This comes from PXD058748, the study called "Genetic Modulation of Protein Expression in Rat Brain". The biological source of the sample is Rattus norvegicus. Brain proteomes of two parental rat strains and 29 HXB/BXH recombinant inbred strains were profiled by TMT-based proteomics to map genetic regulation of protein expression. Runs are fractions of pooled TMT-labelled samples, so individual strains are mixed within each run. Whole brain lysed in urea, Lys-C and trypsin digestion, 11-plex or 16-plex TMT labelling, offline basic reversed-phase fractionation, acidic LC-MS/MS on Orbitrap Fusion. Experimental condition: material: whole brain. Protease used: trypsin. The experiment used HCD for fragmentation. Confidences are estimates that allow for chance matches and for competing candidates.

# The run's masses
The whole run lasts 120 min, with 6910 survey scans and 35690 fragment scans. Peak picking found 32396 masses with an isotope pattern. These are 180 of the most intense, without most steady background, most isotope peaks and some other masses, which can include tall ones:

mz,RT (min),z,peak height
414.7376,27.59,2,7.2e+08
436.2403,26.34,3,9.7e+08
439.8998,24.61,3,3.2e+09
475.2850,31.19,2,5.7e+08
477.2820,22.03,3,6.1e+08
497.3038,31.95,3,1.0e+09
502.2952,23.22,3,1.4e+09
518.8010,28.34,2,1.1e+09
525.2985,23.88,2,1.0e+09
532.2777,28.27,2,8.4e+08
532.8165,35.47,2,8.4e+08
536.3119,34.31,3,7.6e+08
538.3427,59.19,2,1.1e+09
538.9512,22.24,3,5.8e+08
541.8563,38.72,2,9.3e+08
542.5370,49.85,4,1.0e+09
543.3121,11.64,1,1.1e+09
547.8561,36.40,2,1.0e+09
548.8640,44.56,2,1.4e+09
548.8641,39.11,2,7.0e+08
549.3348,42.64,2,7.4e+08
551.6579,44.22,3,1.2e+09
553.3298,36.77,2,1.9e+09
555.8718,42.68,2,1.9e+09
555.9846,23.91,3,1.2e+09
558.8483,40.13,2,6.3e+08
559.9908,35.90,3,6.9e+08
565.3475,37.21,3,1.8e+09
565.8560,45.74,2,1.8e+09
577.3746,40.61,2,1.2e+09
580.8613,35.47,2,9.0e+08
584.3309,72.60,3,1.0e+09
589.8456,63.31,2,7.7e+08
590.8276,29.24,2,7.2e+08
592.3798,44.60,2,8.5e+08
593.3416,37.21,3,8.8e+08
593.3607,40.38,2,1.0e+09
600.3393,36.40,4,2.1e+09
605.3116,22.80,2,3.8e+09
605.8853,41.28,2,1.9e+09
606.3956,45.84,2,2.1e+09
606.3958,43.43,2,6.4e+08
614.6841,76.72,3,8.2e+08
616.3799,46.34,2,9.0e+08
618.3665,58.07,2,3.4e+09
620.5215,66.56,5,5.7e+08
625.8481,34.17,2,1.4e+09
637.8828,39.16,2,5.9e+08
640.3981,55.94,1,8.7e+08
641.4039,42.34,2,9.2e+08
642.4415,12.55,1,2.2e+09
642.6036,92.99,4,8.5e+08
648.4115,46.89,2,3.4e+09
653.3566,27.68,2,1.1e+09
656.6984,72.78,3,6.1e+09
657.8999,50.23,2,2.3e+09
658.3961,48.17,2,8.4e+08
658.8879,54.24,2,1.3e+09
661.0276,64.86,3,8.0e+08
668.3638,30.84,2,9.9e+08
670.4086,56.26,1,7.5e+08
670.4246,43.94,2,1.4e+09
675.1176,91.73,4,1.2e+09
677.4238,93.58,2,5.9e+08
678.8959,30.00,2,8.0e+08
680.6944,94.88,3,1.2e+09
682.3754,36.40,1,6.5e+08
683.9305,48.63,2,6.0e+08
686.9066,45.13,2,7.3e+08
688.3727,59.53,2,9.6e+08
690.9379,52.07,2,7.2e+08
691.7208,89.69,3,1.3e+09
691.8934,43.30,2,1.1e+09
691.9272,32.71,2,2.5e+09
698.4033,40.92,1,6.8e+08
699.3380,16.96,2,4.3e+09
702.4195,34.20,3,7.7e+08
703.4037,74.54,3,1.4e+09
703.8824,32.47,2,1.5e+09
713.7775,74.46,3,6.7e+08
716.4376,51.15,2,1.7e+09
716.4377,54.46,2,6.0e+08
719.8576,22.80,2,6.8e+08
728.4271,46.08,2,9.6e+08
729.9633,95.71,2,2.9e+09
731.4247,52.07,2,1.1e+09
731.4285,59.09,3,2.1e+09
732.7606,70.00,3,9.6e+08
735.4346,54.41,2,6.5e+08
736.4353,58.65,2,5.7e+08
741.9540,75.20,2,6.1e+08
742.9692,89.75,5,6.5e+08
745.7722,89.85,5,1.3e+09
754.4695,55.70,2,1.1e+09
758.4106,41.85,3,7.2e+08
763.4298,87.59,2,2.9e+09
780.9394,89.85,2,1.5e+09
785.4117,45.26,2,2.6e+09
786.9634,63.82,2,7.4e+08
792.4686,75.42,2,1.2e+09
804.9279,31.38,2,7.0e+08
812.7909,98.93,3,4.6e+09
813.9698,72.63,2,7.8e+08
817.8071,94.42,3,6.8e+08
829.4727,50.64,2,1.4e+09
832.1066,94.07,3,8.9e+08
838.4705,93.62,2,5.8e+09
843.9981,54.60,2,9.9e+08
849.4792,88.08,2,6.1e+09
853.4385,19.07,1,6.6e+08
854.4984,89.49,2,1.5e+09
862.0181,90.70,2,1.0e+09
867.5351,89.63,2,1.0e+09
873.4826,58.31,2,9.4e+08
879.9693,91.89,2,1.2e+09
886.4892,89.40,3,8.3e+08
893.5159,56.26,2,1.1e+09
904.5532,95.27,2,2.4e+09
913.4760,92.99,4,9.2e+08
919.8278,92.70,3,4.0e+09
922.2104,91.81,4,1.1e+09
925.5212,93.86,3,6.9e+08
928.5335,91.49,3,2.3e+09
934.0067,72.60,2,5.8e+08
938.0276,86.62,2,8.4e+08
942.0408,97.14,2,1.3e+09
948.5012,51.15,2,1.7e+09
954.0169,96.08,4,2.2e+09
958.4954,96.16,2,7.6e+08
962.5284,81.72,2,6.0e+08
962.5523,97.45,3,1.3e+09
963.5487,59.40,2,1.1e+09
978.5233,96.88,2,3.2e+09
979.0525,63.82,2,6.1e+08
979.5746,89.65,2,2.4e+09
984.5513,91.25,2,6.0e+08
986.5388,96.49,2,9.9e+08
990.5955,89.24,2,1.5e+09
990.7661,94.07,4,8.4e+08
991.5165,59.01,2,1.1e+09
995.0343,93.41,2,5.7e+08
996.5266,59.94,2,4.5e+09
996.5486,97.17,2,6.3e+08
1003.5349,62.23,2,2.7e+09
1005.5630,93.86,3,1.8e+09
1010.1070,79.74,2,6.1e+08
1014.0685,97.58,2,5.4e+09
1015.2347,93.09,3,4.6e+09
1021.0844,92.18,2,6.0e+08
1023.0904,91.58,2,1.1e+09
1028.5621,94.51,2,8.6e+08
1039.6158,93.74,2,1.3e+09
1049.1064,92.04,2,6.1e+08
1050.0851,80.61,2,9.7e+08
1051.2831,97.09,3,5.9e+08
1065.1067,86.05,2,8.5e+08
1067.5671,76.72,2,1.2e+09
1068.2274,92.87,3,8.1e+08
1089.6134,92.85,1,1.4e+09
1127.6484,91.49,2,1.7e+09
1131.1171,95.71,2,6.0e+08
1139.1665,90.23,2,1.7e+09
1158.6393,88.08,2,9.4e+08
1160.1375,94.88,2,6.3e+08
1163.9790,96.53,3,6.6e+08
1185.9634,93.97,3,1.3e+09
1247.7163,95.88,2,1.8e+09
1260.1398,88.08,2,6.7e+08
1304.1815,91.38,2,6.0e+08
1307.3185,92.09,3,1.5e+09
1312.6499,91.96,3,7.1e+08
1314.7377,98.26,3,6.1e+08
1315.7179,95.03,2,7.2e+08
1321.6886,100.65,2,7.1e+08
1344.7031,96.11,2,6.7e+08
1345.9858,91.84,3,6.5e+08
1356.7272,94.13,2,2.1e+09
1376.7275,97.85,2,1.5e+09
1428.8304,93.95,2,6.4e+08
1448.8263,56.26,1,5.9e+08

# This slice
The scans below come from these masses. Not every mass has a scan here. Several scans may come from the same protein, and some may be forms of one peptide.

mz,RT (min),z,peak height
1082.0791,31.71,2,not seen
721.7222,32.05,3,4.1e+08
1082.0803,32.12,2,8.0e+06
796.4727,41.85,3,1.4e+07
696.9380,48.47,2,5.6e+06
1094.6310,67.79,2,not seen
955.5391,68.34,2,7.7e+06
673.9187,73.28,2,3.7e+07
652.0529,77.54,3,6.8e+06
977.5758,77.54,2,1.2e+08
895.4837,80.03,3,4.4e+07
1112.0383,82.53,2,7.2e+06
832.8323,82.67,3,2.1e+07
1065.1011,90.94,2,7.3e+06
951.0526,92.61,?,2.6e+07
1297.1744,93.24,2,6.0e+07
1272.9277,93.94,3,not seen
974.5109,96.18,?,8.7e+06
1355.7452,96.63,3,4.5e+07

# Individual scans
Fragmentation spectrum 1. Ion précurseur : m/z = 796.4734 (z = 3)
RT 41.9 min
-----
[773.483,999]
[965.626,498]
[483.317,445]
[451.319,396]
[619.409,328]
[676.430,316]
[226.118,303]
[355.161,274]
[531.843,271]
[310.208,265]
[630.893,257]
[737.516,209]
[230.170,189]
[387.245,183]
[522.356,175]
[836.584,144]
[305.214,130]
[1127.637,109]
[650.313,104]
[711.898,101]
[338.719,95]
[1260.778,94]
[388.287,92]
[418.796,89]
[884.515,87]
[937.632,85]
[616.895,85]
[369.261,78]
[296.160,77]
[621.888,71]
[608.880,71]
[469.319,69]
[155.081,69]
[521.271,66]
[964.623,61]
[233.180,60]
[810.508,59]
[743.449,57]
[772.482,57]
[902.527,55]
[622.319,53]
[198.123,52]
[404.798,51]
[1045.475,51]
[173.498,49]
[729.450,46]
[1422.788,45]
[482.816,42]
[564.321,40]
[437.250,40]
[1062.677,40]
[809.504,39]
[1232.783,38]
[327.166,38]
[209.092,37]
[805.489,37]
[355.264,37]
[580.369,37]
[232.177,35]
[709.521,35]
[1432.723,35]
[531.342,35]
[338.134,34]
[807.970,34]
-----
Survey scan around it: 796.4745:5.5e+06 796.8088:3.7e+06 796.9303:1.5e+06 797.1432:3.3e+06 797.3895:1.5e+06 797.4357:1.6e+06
Interpretation: [TMTpro]-K[TMTpro]VEPPTPQEPGPAK[TMTpro] (0.99)
Interpreted peaks:
155.081  PG internal
198.123  PQ-CO internal
226.118  PQ internal
296.160  PPT internal
305.214  whole tag
310.208  y3(2+)
327.166  TPQ internal
338.719  y4(2+)
355.161  PQE internal
369.261  b1(2+)
387.245  y5(2+)
418.796  b2(2+)
451.319  y1
483.317  b3(2+)
521.271  PPTPQ internal
522.356  y2
531.843  b4(2+)
564.321  y8(2+)
580.369  b5(2+)
619.409  y3
621.888  b6-H2O(2+)
630.893  b6(2+)
650.313  PPTPQE internal
676.430  y4
709.521  a1
711.898  y11(2+)
737.516  b1
743.449  b8(2+)
773.483  y5
807.970  b9(2+)
836.584  b2
884.515  y6-H2O
902.527  y6
937.632  a3
965.626  b3
1062.677  b4
1127.637  y8
1232.783  a6
1260.778  b6
1422.788  y11

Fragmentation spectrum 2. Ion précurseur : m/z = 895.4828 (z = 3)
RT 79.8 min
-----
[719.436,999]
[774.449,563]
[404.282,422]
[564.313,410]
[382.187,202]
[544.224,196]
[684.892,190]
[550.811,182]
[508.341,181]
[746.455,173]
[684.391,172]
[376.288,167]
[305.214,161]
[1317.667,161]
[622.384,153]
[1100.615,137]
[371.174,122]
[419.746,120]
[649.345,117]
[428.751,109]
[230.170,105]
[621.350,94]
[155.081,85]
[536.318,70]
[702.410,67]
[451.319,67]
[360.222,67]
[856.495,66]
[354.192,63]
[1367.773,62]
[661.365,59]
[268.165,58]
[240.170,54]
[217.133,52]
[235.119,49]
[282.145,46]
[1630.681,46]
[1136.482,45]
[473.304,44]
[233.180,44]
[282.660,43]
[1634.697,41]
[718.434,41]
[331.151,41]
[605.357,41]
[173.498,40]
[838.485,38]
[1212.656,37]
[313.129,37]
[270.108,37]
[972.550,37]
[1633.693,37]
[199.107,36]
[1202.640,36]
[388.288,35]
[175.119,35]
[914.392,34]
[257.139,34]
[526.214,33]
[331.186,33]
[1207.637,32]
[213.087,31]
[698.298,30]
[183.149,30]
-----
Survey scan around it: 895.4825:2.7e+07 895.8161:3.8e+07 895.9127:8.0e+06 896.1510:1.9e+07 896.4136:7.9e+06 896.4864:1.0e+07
Interpretation: [TMTpro]-VC[Carbamidomethyl]PLPTTEDPGLPFHPNGK[TMTpro] (0.99)
Interpreted peaks:
155.081  PG internal
199.107  PT internal
213.087  DP internal
235.119  HP internal
268.165  PGL internal
270.108  DPG internal
305.214  whole tag
360.222  y4(2+)
371.174  C[Carbamidomethyl]PL internal
376.288  a1
382.187  PFH internal
404.282  b1
428.751  y5(2+)
451.319  y1
508.341  y2
536.318  a2
544.224  PTTED internal
550.811  y7(2+)
564.313  b2
605.357  y3-NH3
622.384  y3
649.345  PGLPFH internal
661.365  b3
684.391  y10(2+)
684.892  y10(2+)+i
702.410  y4-NH3
719.436  y4
746.455  a4
774.449  b4
856.495  y5
972.550  b6
1100.615  y7
1202.640  b8
1317.667  b9
1367.773  y10

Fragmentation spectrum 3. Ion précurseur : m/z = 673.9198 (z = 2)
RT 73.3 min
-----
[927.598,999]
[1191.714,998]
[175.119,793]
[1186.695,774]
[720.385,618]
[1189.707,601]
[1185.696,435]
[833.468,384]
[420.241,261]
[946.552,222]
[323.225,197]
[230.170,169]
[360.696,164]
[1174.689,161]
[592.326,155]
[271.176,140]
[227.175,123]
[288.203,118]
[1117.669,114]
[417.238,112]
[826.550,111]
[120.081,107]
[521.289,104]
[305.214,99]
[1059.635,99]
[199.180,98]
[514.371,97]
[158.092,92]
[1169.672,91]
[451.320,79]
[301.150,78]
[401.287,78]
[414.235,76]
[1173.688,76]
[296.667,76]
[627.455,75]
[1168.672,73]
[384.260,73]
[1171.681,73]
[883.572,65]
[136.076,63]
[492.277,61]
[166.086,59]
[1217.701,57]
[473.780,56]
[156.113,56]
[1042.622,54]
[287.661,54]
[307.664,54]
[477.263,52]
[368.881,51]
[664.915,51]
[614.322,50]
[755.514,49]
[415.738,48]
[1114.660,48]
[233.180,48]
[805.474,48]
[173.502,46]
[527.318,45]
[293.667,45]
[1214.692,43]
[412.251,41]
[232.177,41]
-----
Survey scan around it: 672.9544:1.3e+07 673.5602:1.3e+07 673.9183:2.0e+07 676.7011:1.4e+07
Interpretation: [TMTpro]-DTAQILLLR (0.99)
Interpreted peaks:
158.092  y1-NH3
175.119  y1
199.180  IL-CO internal
227.175  IL internal
271.176  y2-NH3
288.203  y2
301.150  TAQ internal
305.214  whole tag
384.260  y3-NH3
401.287  y3
414.235  TAQI internal
420.241  b1
514.371  y4
521.289  b2
592.326  b3
627.455  y5
664.915  parent-H2O(2+)
720.385  b4
755.514  y6
805.474  a5
826.550  y7
833.468  b5
927.598  y8
946.552  b6
1059.635  b7

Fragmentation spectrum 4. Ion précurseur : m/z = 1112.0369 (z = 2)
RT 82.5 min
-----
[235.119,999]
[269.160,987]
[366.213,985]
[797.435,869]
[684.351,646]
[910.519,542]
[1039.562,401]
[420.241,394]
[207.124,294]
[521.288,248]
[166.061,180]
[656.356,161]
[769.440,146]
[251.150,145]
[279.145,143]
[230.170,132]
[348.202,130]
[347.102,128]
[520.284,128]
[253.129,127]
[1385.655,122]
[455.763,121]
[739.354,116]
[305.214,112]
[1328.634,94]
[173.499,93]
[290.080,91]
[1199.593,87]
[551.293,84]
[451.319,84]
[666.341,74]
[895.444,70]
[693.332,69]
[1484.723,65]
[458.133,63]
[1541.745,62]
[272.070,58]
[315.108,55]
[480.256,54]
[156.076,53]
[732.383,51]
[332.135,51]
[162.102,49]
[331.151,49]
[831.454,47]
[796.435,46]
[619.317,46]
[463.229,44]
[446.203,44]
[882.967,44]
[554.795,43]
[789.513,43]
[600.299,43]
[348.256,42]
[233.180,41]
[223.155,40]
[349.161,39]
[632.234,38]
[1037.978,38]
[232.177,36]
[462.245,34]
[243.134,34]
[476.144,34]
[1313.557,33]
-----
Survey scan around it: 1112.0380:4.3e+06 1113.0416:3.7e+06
Interpretation: [TMTpro]-DTYIIEC[Carbamidomethyl]EGVGMANPHL (0.99)
Interpreted peaks:
207.124  PH-CO internal
235.119  PH internal
243.134  IE internal
251.150  y2-H2O
269.160  y2
272.070  EC[Carbamidomethyl]-H2O internal
290.080  EC[Carbamidomethyl] internal
305.214  whole tag
347.102  C[Carbamidomethyl]EG internal
348.202  y3-H2O
349.161  NPH internal
366.213  y3
420.241  b1
462.245  y4-H2O
463.229  y4-NH3
476.144  EC[Carbamidomethyl]EG internal
480.256  y4
521.288  b2
551.293  y5
656.356  a3
666.341  b3-H2O
684.351  b3
739.354  y7
769.440  a4
797.435  b4
895.444  y9
910.519  b5
1037.978  b16-NH3(2+)
1039.562  b6
1199.593  b7
1313.557  y12
1328.634  b8
1385.655  b9
1484.723  b10
1541.745  b11

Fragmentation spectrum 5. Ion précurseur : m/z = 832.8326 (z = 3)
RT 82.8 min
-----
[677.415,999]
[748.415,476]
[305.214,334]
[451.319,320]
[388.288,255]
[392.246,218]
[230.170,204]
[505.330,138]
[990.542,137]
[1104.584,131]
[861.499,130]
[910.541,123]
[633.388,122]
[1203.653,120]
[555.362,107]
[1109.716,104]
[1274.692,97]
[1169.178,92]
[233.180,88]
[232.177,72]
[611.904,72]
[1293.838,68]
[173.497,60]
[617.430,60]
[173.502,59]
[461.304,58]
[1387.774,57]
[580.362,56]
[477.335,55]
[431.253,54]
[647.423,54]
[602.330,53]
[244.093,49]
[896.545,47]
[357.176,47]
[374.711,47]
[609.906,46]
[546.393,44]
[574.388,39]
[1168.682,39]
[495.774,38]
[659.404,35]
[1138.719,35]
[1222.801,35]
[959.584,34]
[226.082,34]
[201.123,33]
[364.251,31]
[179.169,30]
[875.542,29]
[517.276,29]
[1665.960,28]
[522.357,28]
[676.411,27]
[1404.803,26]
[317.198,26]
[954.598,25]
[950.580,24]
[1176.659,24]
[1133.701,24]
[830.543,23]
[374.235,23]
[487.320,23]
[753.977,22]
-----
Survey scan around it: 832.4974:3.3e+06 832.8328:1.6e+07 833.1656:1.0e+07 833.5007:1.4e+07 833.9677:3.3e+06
Interpretation: [TMTpro]-SIQDIENVALK[TMTpro]PEK[TMTpro] (0.99)
Interpreted peaks:
244.093  QD internal
305.214  whole tag
357.176  IQD internal
364.251  a1
392.246  b1
451.319  y1
477.335  a2
487.320  b2-H2O
505.330  b2
546.393  LK[TMTpro] internal
555.362  y4(2+)
580.362  y2
611.904  y5(2+)
617.430  ALK[TMTpro] internal
633.388  b3
647.423  y6(2+)
659.404  y3-H2O
677.415  y3
748.415  b4
753.977  y8(2+)
861.499  b5
910.541  b11(2+)
990.542  b6
1104.584  b7
1109.716  y4
1203.653  b8
1222.801  y5
1274.692  b9
1293.838  y6
1387.774  b10

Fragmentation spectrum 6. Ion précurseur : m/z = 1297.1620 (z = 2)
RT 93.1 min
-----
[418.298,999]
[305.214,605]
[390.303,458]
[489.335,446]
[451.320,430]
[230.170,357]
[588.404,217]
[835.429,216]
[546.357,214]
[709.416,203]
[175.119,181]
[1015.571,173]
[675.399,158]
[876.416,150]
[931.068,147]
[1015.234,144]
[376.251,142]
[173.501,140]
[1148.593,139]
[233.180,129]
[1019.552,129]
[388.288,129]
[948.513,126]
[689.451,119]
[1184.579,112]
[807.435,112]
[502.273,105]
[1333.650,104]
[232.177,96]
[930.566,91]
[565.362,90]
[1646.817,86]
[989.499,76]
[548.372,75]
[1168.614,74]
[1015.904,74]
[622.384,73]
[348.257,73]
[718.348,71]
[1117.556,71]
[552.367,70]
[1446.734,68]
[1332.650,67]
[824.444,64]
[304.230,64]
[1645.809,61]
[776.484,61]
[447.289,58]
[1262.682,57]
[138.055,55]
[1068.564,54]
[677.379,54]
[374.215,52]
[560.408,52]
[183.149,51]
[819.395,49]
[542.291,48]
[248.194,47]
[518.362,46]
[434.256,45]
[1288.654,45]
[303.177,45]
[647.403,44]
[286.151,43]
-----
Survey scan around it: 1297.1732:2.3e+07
Interpretation: [TMTpro]-LQEC[Carbamidomethyl]IAELSQQLGTSEQAQR (0.99)
Interpreted peaks:
175.119  y1
286.151  y2-NH3
303.177  y2
305.214  whole tag
374.215  y3
390.303  a1
418.298  b1
502.273  y4
518.362  a2
546.357  b2
647.403  a3
675.399  b3
718.348  y6
807.435  a4
819.395  y7
835.429  b4
876.416  y8
948.513  b5
989.499  y9
1019.552  b6
1117.556  y10
1148.593  b7
1288.654  parent-NH3(2+)
1332.650  y12
1333.650  y12+i
1645.809  y15
1646.817  y15+i
Probably co-isolated: [TMTpro]-LAVTSYNDIQDLMDSGNK[TMTpro] [z=2] - y1 451.320, b2 489.335, y2 565.362, b3 588.404, y3 622.384, b4 689.451, y4 709.416, b5 776.484, y5 824.444, y7 1068.564, b8 1168.614

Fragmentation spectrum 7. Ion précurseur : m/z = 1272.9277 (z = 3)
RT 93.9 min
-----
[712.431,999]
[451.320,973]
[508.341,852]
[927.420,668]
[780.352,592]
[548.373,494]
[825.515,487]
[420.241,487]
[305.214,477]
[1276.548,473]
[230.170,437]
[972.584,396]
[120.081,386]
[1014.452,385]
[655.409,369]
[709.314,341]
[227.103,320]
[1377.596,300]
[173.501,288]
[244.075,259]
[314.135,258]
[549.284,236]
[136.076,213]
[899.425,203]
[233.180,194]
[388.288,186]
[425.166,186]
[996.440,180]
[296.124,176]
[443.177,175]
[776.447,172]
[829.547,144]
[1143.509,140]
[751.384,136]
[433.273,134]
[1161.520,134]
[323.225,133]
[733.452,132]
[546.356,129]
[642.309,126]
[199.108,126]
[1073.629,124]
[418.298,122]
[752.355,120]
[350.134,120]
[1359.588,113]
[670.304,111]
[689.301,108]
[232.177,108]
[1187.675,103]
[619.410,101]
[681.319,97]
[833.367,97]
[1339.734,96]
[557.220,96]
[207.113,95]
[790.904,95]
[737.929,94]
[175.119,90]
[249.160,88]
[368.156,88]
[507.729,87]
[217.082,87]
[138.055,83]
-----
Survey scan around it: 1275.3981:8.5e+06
Interpretation: [TMTpro]-DEC[Carbamidomethyl]AFSFDTPESEGGLYIC[Carbamidomethyl]M[Oxidation]NTFLGFGK[TMTpro] (0.99)
Interpreted peaks:
120.081  imm F
136.076  imm Y
199.108  TP internal
217.082  DT internal
227.103  PE internal
296.124  DTP-H2O internal
305.214  whole tag
314.135  DTP internal
350.134  SFD internal
420.241  b1
443.177  DTPE internal
451.320  y1
508.341  y2
549.284  b2
557.220  PESEGG internal
655.409  y3
681.319  a3
709.314  b3
712.431  y4
752.355  a4
780.352  b4
825.515  y5
899.425  a5
927.420  b5
972.584  y6
996.440  b6-H2O
1014.452  b6
1073.629  y7
1143.509  b7-H2O
1161.520  b7
1187.675  y8
1276.548  b8
1359.588  b9-H2O
1377.596  b9

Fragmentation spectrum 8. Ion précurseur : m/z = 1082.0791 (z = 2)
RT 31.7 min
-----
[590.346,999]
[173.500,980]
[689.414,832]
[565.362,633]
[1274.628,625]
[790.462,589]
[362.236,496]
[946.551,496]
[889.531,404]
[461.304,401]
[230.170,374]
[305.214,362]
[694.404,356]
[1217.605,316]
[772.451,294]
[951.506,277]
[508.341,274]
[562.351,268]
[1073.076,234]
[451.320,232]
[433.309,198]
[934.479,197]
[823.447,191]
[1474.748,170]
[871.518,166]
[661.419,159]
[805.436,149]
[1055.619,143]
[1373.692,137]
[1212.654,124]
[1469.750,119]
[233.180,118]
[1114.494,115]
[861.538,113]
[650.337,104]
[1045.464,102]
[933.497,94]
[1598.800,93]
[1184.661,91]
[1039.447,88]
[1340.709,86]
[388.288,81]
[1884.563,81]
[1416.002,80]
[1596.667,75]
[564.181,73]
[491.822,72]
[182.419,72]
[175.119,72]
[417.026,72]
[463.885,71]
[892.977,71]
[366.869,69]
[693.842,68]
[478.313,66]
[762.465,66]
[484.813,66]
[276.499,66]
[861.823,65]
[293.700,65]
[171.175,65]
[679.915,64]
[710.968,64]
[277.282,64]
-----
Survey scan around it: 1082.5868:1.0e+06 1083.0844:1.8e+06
Interpretation: [TMTpro]-GVEVTVGHEQEEGGK[TMTpro] (0.99)
Interpreted peaks:
305.214  whole tag
362.236  b1
433.309  a2
451.320  y1
461.304  b2
508.341  y2
562.351  a3
565.362  y3
590.346  b3
661.419  a4
689.414  b4
694.404  y4
762.465  a5
772.451  b5-H2O
790.462  b5
805.436  y5-H2O
823.447  y5
861.538  a6
871.518  b6-H2O
889.531  b6
933.497  y6-H2O
934.479  y6-NH3
946.551  b7
951.506  y6
1073.076  parent-H2O(2+)
1184.661  a9
1212.654  b9
1217.605  y8
1274.628  y9
1340.709  b10
1373.692  y10
1469.750  b11
1474.748  y11
1598.800  b12

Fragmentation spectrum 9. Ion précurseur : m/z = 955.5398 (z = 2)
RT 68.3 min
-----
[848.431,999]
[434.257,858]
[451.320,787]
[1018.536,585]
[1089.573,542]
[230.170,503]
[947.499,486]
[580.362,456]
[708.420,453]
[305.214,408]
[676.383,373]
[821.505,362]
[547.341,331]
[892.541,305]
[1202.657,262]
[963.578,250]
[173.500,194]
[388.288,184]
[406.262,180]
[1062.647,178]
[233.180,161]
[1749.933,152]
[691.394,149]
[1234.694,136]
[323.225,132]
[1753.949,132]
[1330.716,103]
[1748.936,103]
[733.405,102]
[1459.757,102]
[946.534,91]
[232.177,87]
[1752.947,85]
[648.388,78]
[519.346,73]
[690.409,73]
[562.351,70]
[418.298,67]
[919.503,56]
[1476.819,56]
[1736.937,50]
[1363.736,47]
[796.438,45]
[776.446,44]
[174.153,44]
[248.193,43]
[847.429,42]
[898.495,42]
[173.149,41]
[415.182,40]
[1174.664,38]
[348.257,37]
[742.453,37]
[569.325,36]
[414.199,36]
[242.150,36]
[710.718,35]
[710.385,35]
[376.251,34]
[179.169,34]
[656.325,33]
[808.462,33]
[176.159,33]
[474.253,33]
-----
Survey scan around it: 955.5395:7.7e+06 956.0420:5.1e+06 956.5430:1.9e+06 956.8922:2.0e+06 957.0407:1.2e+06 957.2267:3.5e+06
Interpretation: [TMTpro]-ELEGDVAALQEK[TMTpro] (0.99)
Interpreted peaks:
242.150  LQ internal
305.214  whole tag
406.262  a1
415.182  LEGD internal
434.257  b1
451.320  y1
519.346  a2
547.341  b2
562.351  y2-H2O
580.362  y2
648.388  a3
676.383  b3
690.409  y3-H2O
691.394  y3-NH3
708.420  y3
733.405  b4
821.505  y4
848.431  b5
892.541  y5
919.503  a6
946.534  parent-H2O(2+)
947.499  b6
963.578  y6
1018.536  b7
1062.647  y7
1089.573  b8
1174.664  a9
1202.657  b9
1234.694  y9
1330.716  b10
1363.736  y10
1459.757  b11
1476.819  y11

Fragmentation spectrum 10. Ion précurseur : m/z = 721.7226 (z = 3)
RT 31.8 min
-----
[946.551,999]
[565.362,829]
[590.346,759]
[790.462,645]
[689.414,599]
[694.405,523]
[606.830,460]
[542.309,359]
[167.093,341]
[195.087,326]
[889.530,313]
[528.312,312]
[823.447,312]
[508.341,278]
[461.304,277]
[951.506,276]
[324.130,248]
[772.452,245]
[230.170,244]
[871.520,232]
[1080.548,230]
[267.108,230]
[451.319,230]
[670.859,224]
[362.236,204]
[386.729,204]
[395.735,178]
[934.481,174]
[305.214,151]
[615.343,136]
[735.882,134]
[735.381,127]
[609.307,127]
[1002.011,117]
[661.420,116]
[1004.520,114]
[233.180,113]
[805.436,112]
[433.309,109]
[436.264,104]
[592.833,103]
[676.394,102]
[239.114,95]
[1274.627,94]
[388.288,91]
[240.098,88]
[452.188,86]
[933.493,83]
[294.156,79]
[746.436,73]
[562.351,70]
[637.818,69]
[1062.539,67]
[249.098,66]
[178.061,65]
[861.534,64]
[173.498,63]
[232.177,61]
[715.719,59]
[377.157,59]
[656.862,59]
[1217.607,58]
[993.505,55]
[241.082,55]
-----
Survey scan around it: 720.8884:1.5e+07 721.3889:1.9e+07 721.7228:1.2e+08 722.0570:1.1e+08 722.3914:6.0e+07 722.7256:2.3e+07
Same neutral mass as scan 8, at another charge and at about the same time. Shared peaks include that scan's y1, y2, y3, y4, y5, y6, y8 and y9.
Interpretation: [TMTpro]-GVEVTVGHEQEEGGK[TMTpro] (0.99)
Interpreted peaks:
167.093  GH-CO internal
195.087  GH internal
239.114  HE-CO internal
249.098  HE-H2O internal
267.108  HE internal
294.156  VGH internal
305.214  whole tag
324.130  GHE internal
362.236  b1
433.309  a2
451.319  y1
452.188  GHEQ internal
461.304  b2
508.341  y2
542.309  b8(2+)
562.351  a3
565.362  y3
590.346  b3
606.830  b9(2+)
609.307  y8(2+)
637.818  y9(2+)
661.420  a4
670.859  b10(2+)
676.394  y4-H2O
689.414  b4
694.405  y4
715.719  parent-H2O(3+)
735.381  b11(2+)
735.882  b11(2+)+i
772.452  b5-H2O
790.462  b5
805.436  y5-H2O
823.447  y5
861.534  a6
871.520  b6-H2O
889.530  b6
933.493  y6-H2O
934.481  y6-NH3
946.551  b7
951.506  y6
1062.539  y7-H2O
1080.548  y7
1217.607  y8
1274.627  y9

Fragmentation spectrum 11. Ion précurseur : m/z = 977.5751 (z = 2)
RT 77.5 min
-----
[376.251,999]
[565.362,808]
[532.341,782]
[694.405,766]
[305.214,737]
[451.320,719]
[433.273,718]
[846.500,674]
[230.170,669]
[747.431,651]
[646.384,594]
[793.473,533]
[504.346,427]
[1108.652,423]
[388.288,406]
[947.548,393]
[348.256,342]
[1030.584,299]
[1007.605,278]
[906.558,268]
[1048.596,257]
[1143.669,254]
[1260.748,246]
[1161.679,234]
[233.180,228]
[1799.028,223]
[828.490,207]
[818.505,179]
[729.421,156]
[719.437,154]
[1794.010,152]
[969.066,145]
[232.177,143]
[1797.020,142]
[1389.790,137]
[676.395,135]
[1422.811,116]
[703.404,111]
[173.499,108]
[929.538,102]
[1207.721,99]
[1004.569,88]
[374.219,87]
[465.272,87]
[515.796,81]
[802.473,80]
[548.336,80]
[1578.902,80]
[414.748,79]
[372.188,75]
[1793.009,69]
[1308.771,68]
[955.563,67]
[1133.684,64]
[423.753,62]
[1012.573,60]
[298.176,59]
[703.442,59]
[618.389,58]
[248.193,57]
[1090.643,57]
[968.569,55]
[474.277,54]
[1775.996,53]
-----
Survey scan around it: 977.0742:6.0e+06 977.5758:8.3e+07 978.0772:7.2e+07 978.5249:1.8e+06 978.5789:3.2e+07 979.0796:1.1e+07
Interpretation: [TMTpro]-AGVNTVTTLVENK[TMTpro] (0.99)
Interpreted peaks:
305.214  whole tag
348.256  a1
372.188  GVNT internal
376.251  b1
433.273  b2
451.320  y1
504.346  a3
532.341  b3
548.336  y2-NH3
565.362  y2
618.389  a4
646.384  b4
676.395  y3-H2O
694.405  y3
719.437  a5
729.421  b5-H2O
747.431  b5
793.473  y4
818.505  a6
828.490  b6-H2O
846.500  b6
906.558  y5
929.538  b7-H2O
947.548  b7
968.569  parent-H2O(2+)
969.066  parent-NH3(2+)
1007.605  y6
1030.584  b8-H2O
1048.596  b8
1090.643  y7-H2O
1108.652  y7
1133.684  a9
1143.669  b9-H2O
1161.679  b9
1207.721  y8
1260.748  b10
1308.771  y9
1389.790  b11
1422.811  y10
1578.902  y12

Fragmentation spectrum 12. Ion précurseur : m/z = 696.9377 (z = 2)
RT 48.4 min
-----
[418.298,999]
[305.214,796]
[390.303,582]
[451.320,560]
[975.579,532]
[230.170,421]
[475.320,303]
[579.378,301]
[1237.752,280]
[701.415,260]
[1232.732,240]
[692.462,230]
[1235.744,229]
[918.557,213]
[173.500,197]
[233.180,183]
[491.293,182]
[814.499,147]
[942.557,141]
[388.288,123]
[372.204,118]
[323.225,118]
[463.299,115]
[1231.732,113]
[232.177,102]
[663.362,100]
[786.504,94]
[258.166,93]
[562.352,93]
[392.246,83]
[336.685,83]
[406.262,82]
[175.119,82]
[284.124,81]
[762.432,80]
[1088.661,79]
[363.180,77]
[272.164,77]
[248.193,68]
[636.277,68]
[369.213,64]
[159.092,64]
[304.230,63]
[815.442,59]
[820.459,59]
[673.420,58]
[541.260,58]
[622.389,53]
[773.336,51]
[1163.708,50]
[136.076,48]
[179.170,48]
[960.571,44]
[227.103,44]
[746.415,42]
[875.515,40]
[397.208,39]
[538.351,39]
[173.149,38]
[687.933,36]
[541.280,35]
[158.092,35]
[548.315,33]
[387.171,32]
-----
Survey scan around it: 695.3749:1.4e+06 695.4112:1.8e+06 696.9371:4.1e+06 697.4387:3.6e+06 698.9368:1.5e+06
Interpretation: [TMTpro]-IGPEIQK[TMTpro] (0.95)
Interpreted peaks:
227.103  PE internal
284.124  GPE internal
305.214  whole tag
390.303  a1
397.208  GPEI internal
418.298  b1
451.320  y1
475.320  b2
562.352  y2-NH3
579.378  y2
673.420  a4
687.933  parent-H2O(2+)
692.462  y3
701.415  b4
786.504  a5
814.499  b5
918.557  y5
942.557  b6
975.579  y6

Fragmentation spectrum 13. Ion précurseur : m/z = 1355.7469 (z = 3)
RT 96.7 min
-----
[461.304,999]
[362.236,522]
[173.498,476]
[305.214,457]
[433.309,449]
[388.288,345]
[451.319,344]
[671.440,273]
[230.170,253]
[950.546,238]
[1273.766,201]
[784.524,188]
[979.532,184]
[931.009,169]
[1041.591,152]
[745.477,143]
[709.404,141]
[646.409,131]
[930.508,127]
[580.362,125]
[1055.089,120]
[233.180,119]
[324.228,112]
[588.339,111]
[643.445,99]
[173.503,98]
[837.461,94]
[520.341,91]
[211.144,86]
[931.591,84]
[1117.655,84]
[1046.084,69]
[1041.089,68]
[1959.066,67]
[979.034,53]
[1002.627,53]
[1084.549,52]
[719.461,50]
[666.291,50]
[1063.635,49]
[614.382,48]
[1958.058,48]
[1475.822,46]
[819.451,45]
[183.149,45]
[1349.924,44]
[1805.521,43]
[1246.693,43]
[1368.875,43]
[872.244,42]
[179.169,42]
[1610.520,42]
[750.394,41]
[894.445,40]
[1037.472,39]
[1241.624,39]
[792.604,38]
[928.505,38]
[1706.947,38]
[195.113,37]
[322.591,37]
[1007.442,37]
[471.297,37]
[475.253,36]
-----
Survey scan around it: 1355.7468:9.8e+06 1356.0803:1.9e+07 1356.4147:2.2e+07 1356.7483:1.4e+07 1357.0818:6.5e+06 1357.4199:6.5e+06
Interpretation: [TMTpro]-GVPIIFADELDDSK[TMTpro]PPPSSSMPLILQEEK[TMTpro] (0.99)
Interpreted peaks:
183.149  PI-CO internal
195.113  PP internal
211.144  PI internal
305.214  whole tag
324.228  PII internal
362.236  b1
433.309  a2
451.319  y1
461.304  b2
471.297  PIIF internal
520.341  SK[TMTpro] internal
580.362  y2
643.445  a4
671.440  b4
709.404  y3
750.394  DDSK[TMTpro] internal
784.524  b5
819.451  y4-H2O
837.461  y4
930.508  y14(2+)
931.009  y14(2+)+i
931.591  b6
950.546  y5
979.034  y15(2+)
1002.627  b7
1046.084  b14-H2O(2+)
1055.089  b14(2+)
1063.635  y6
1117.655  b8
1246.693  b9
1273.766  y8

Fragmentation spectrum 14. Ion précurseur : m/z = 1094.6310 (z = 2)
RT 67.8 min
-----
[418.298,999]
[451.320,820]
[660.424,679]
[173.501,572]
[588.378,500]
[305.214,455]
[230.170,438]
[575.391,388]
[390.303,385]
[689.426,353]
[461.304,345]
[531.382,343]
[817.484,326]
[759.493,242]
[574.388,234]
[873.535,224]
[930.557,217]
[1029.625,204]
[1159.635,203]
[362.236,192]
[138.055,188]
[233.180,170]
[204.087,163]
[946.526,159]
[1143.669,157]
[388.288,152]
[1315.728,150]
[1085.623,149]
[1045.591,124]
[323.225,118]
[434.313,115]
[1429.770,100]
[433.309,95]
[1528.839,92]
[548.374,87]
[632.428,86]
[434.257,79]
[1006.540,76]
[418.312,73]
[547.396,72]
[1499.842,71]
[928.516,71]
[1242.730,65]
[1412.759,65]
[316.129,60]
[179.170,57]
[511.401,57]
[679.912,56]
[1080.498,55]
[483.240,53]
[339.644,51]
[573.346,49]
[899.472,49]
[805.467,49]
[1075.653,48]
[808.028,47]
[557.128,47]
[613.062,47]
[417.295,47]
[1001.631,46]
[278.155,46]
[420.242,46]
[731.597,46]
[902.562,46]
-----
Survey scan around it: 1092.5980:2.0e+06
Interpretation: [TMTpro]-ILEVNGVNVEGATHK[TMTpro] (0.99)
Interpreted peaks:
305.214  whole tag
390.303  a1
418.298  b1
433.309  y1-H2O
451.320  y1
531.382  b2
588.378  y2
632.428  a3
660.424  b3
689.426  y3
759.493  b4
817.484  y5
873.535  b5
902.562  a6
928.516  y6-H2O
930.557  b6
946.526  y6
1001.631  a7
1029.625  b7
1045.591  y7
1085.623  parent-H2O(2+)
1143.669  b8
1159.635  y8
1242.730  b9
1315.728  y10
1429.770  y11
1499.842  b12
1528.839  y12

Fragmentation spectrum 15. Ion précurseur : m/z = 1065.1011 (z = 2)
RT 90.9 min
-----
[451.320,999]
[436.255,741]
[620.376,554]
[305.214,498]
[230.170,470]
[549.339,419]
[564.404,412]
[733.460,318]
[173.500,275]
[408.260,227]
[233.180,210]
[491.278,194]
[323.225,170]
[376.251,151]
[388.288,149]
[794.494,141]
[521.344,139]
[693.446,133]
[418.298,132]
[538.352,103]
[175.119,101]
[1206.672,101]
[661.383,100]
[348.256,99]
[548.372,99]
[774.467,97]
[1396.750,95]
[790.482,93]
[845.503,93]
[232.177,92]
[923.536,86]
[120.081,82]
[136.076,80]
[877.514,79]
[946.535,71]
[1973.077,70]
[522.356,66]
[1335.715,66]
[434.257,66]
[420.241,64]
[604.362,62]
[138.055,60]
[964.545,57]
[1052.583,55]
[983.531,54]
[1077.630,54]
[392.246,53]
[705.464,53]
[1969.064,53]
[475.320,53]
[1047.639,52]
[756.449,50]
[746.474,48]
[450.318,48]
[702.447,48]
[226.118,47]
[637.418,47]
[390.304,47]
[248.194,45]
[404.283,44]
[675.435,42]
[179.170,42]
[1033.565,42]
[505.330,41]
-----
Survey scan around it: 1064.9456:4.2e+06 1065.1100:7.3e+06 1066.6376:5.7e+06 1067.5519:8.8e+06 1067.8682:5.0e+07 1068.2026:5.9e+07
Interpretation: [TMTpro]-MIALGSSLEETEIK[TMTpro] (0.99)
Interpreted peaks:
305.214  whole tag
408.260  a1
436.255  b1
451.320  y1
521.344  a2
549.339  b2
564.404  y2
620.376  b3
675.435  y3-H2O
693.446  y3
705.464  a4
733.460  b4
790.482  b5
794.494  y4
877.514  b6
923.536  y5
946.535  b7-H2O
964.545  b7
1052.583  y6
1077.630  b8
1206.672  b9
1335.715  b10
1396.750  y10

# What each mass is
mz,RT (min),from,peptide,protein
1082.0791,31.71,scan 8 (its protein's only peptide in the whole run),[TMTpro]-GVEVTVGHEQEEGGK[TMTpro],"ES1 protein homolog, mitochondrial (P56571) (rests on one peptide)"
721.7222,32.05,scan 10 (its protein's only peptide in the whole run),[TMTpro]-GVEVTVGHEQEEGGK[TMTpro],"ES1 protein homolog, mitochondrial (P56571) (rests on one peptide)"
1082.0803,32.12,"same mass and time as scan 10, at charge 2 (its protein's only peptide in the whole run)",[TMTpro]-GVEVTVGHEQEEGGK[TMTpro],"ES1 protein homolog, mitochondrial (P56571) (rests on one peptide)"
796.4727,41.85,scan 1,[TMTpro]-K[TMTpro]VEPPTPQEPGPAK[TMTpro],Mprip
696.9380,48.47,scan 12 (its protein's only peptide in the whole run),[TMTpro]-IGPEIQK[TMTpro],Wbp4 (rests on one peptide)
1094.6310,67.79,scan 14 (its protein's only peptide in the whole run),[TMTpro]-ILEVNGVNVEGATHK[TMTpro],Snx27 (rests on one peptide)
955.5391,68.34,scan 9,[TMTpro]-ELEGDVAALQEK[TMTpro],Mprip
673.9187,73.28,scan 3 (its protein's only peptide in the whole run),[TMTpro]-DTAQILLLR,Hace1 (rests on one peptide)
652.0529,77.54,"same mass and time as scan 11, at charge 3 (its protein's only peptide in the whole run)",[TMTpro]-AGVNTVTTLVENK[TMTpro],Rpl7a (rests on one peptide)
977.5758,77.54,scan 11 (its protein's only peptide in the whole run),[TMTpro]-AGVNTVTTLVENK[TMTpro],Rpl7a (rests on one peptide)
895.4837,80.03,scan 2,[TMTpro]-VC[Carbamidomethyl]PLPTTEDPGLPFHPNGK[TMTpro],Lancl2
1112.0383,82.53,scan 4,[TMTpro]-DTYIIEC[Carbamidomethyl]EGVGMANPHL,Rtca
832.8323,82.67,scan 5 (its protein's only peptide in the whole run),[TMTpro]-SIQDIENVALK[TMTpro]PEK[TMTpro],Calcrl (rests on one peptide)
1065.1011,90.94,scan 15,[TMTpro]-MIALGSSLEETEIK[TMTpro],Mprip
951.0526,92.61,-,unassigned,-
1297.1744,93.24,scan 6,[TMTpro]-LQEC[Carbamidomethyl]IAELSQQLGTSEQAQR,Mprip
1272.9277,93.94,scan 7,[TMTpro]-DEC[Carbamidomethyl]AFSFDTPESEGGLYIC[Carbamidomethyl]M[Oxidation]NTFLGFGK[TMTpro],Usp5
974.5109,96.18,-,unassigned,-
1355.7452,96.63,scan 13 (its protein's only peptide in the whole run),[TMTpro]-GVPIIFADELDDSK[TMTpro]PPPSSSMPLILQEEK[TMTpro],Dag1 (rests on one peptide)

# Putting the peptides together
- Scans 1, 6, 9 and 15: 4 peptides of Myosin phosphatase Rho interacting protein (Mprip, A0A0G2JUR5). These scans cover residues 161-174, 997-1016, 1199-1212 and 2091-2102 of its 2428 residues.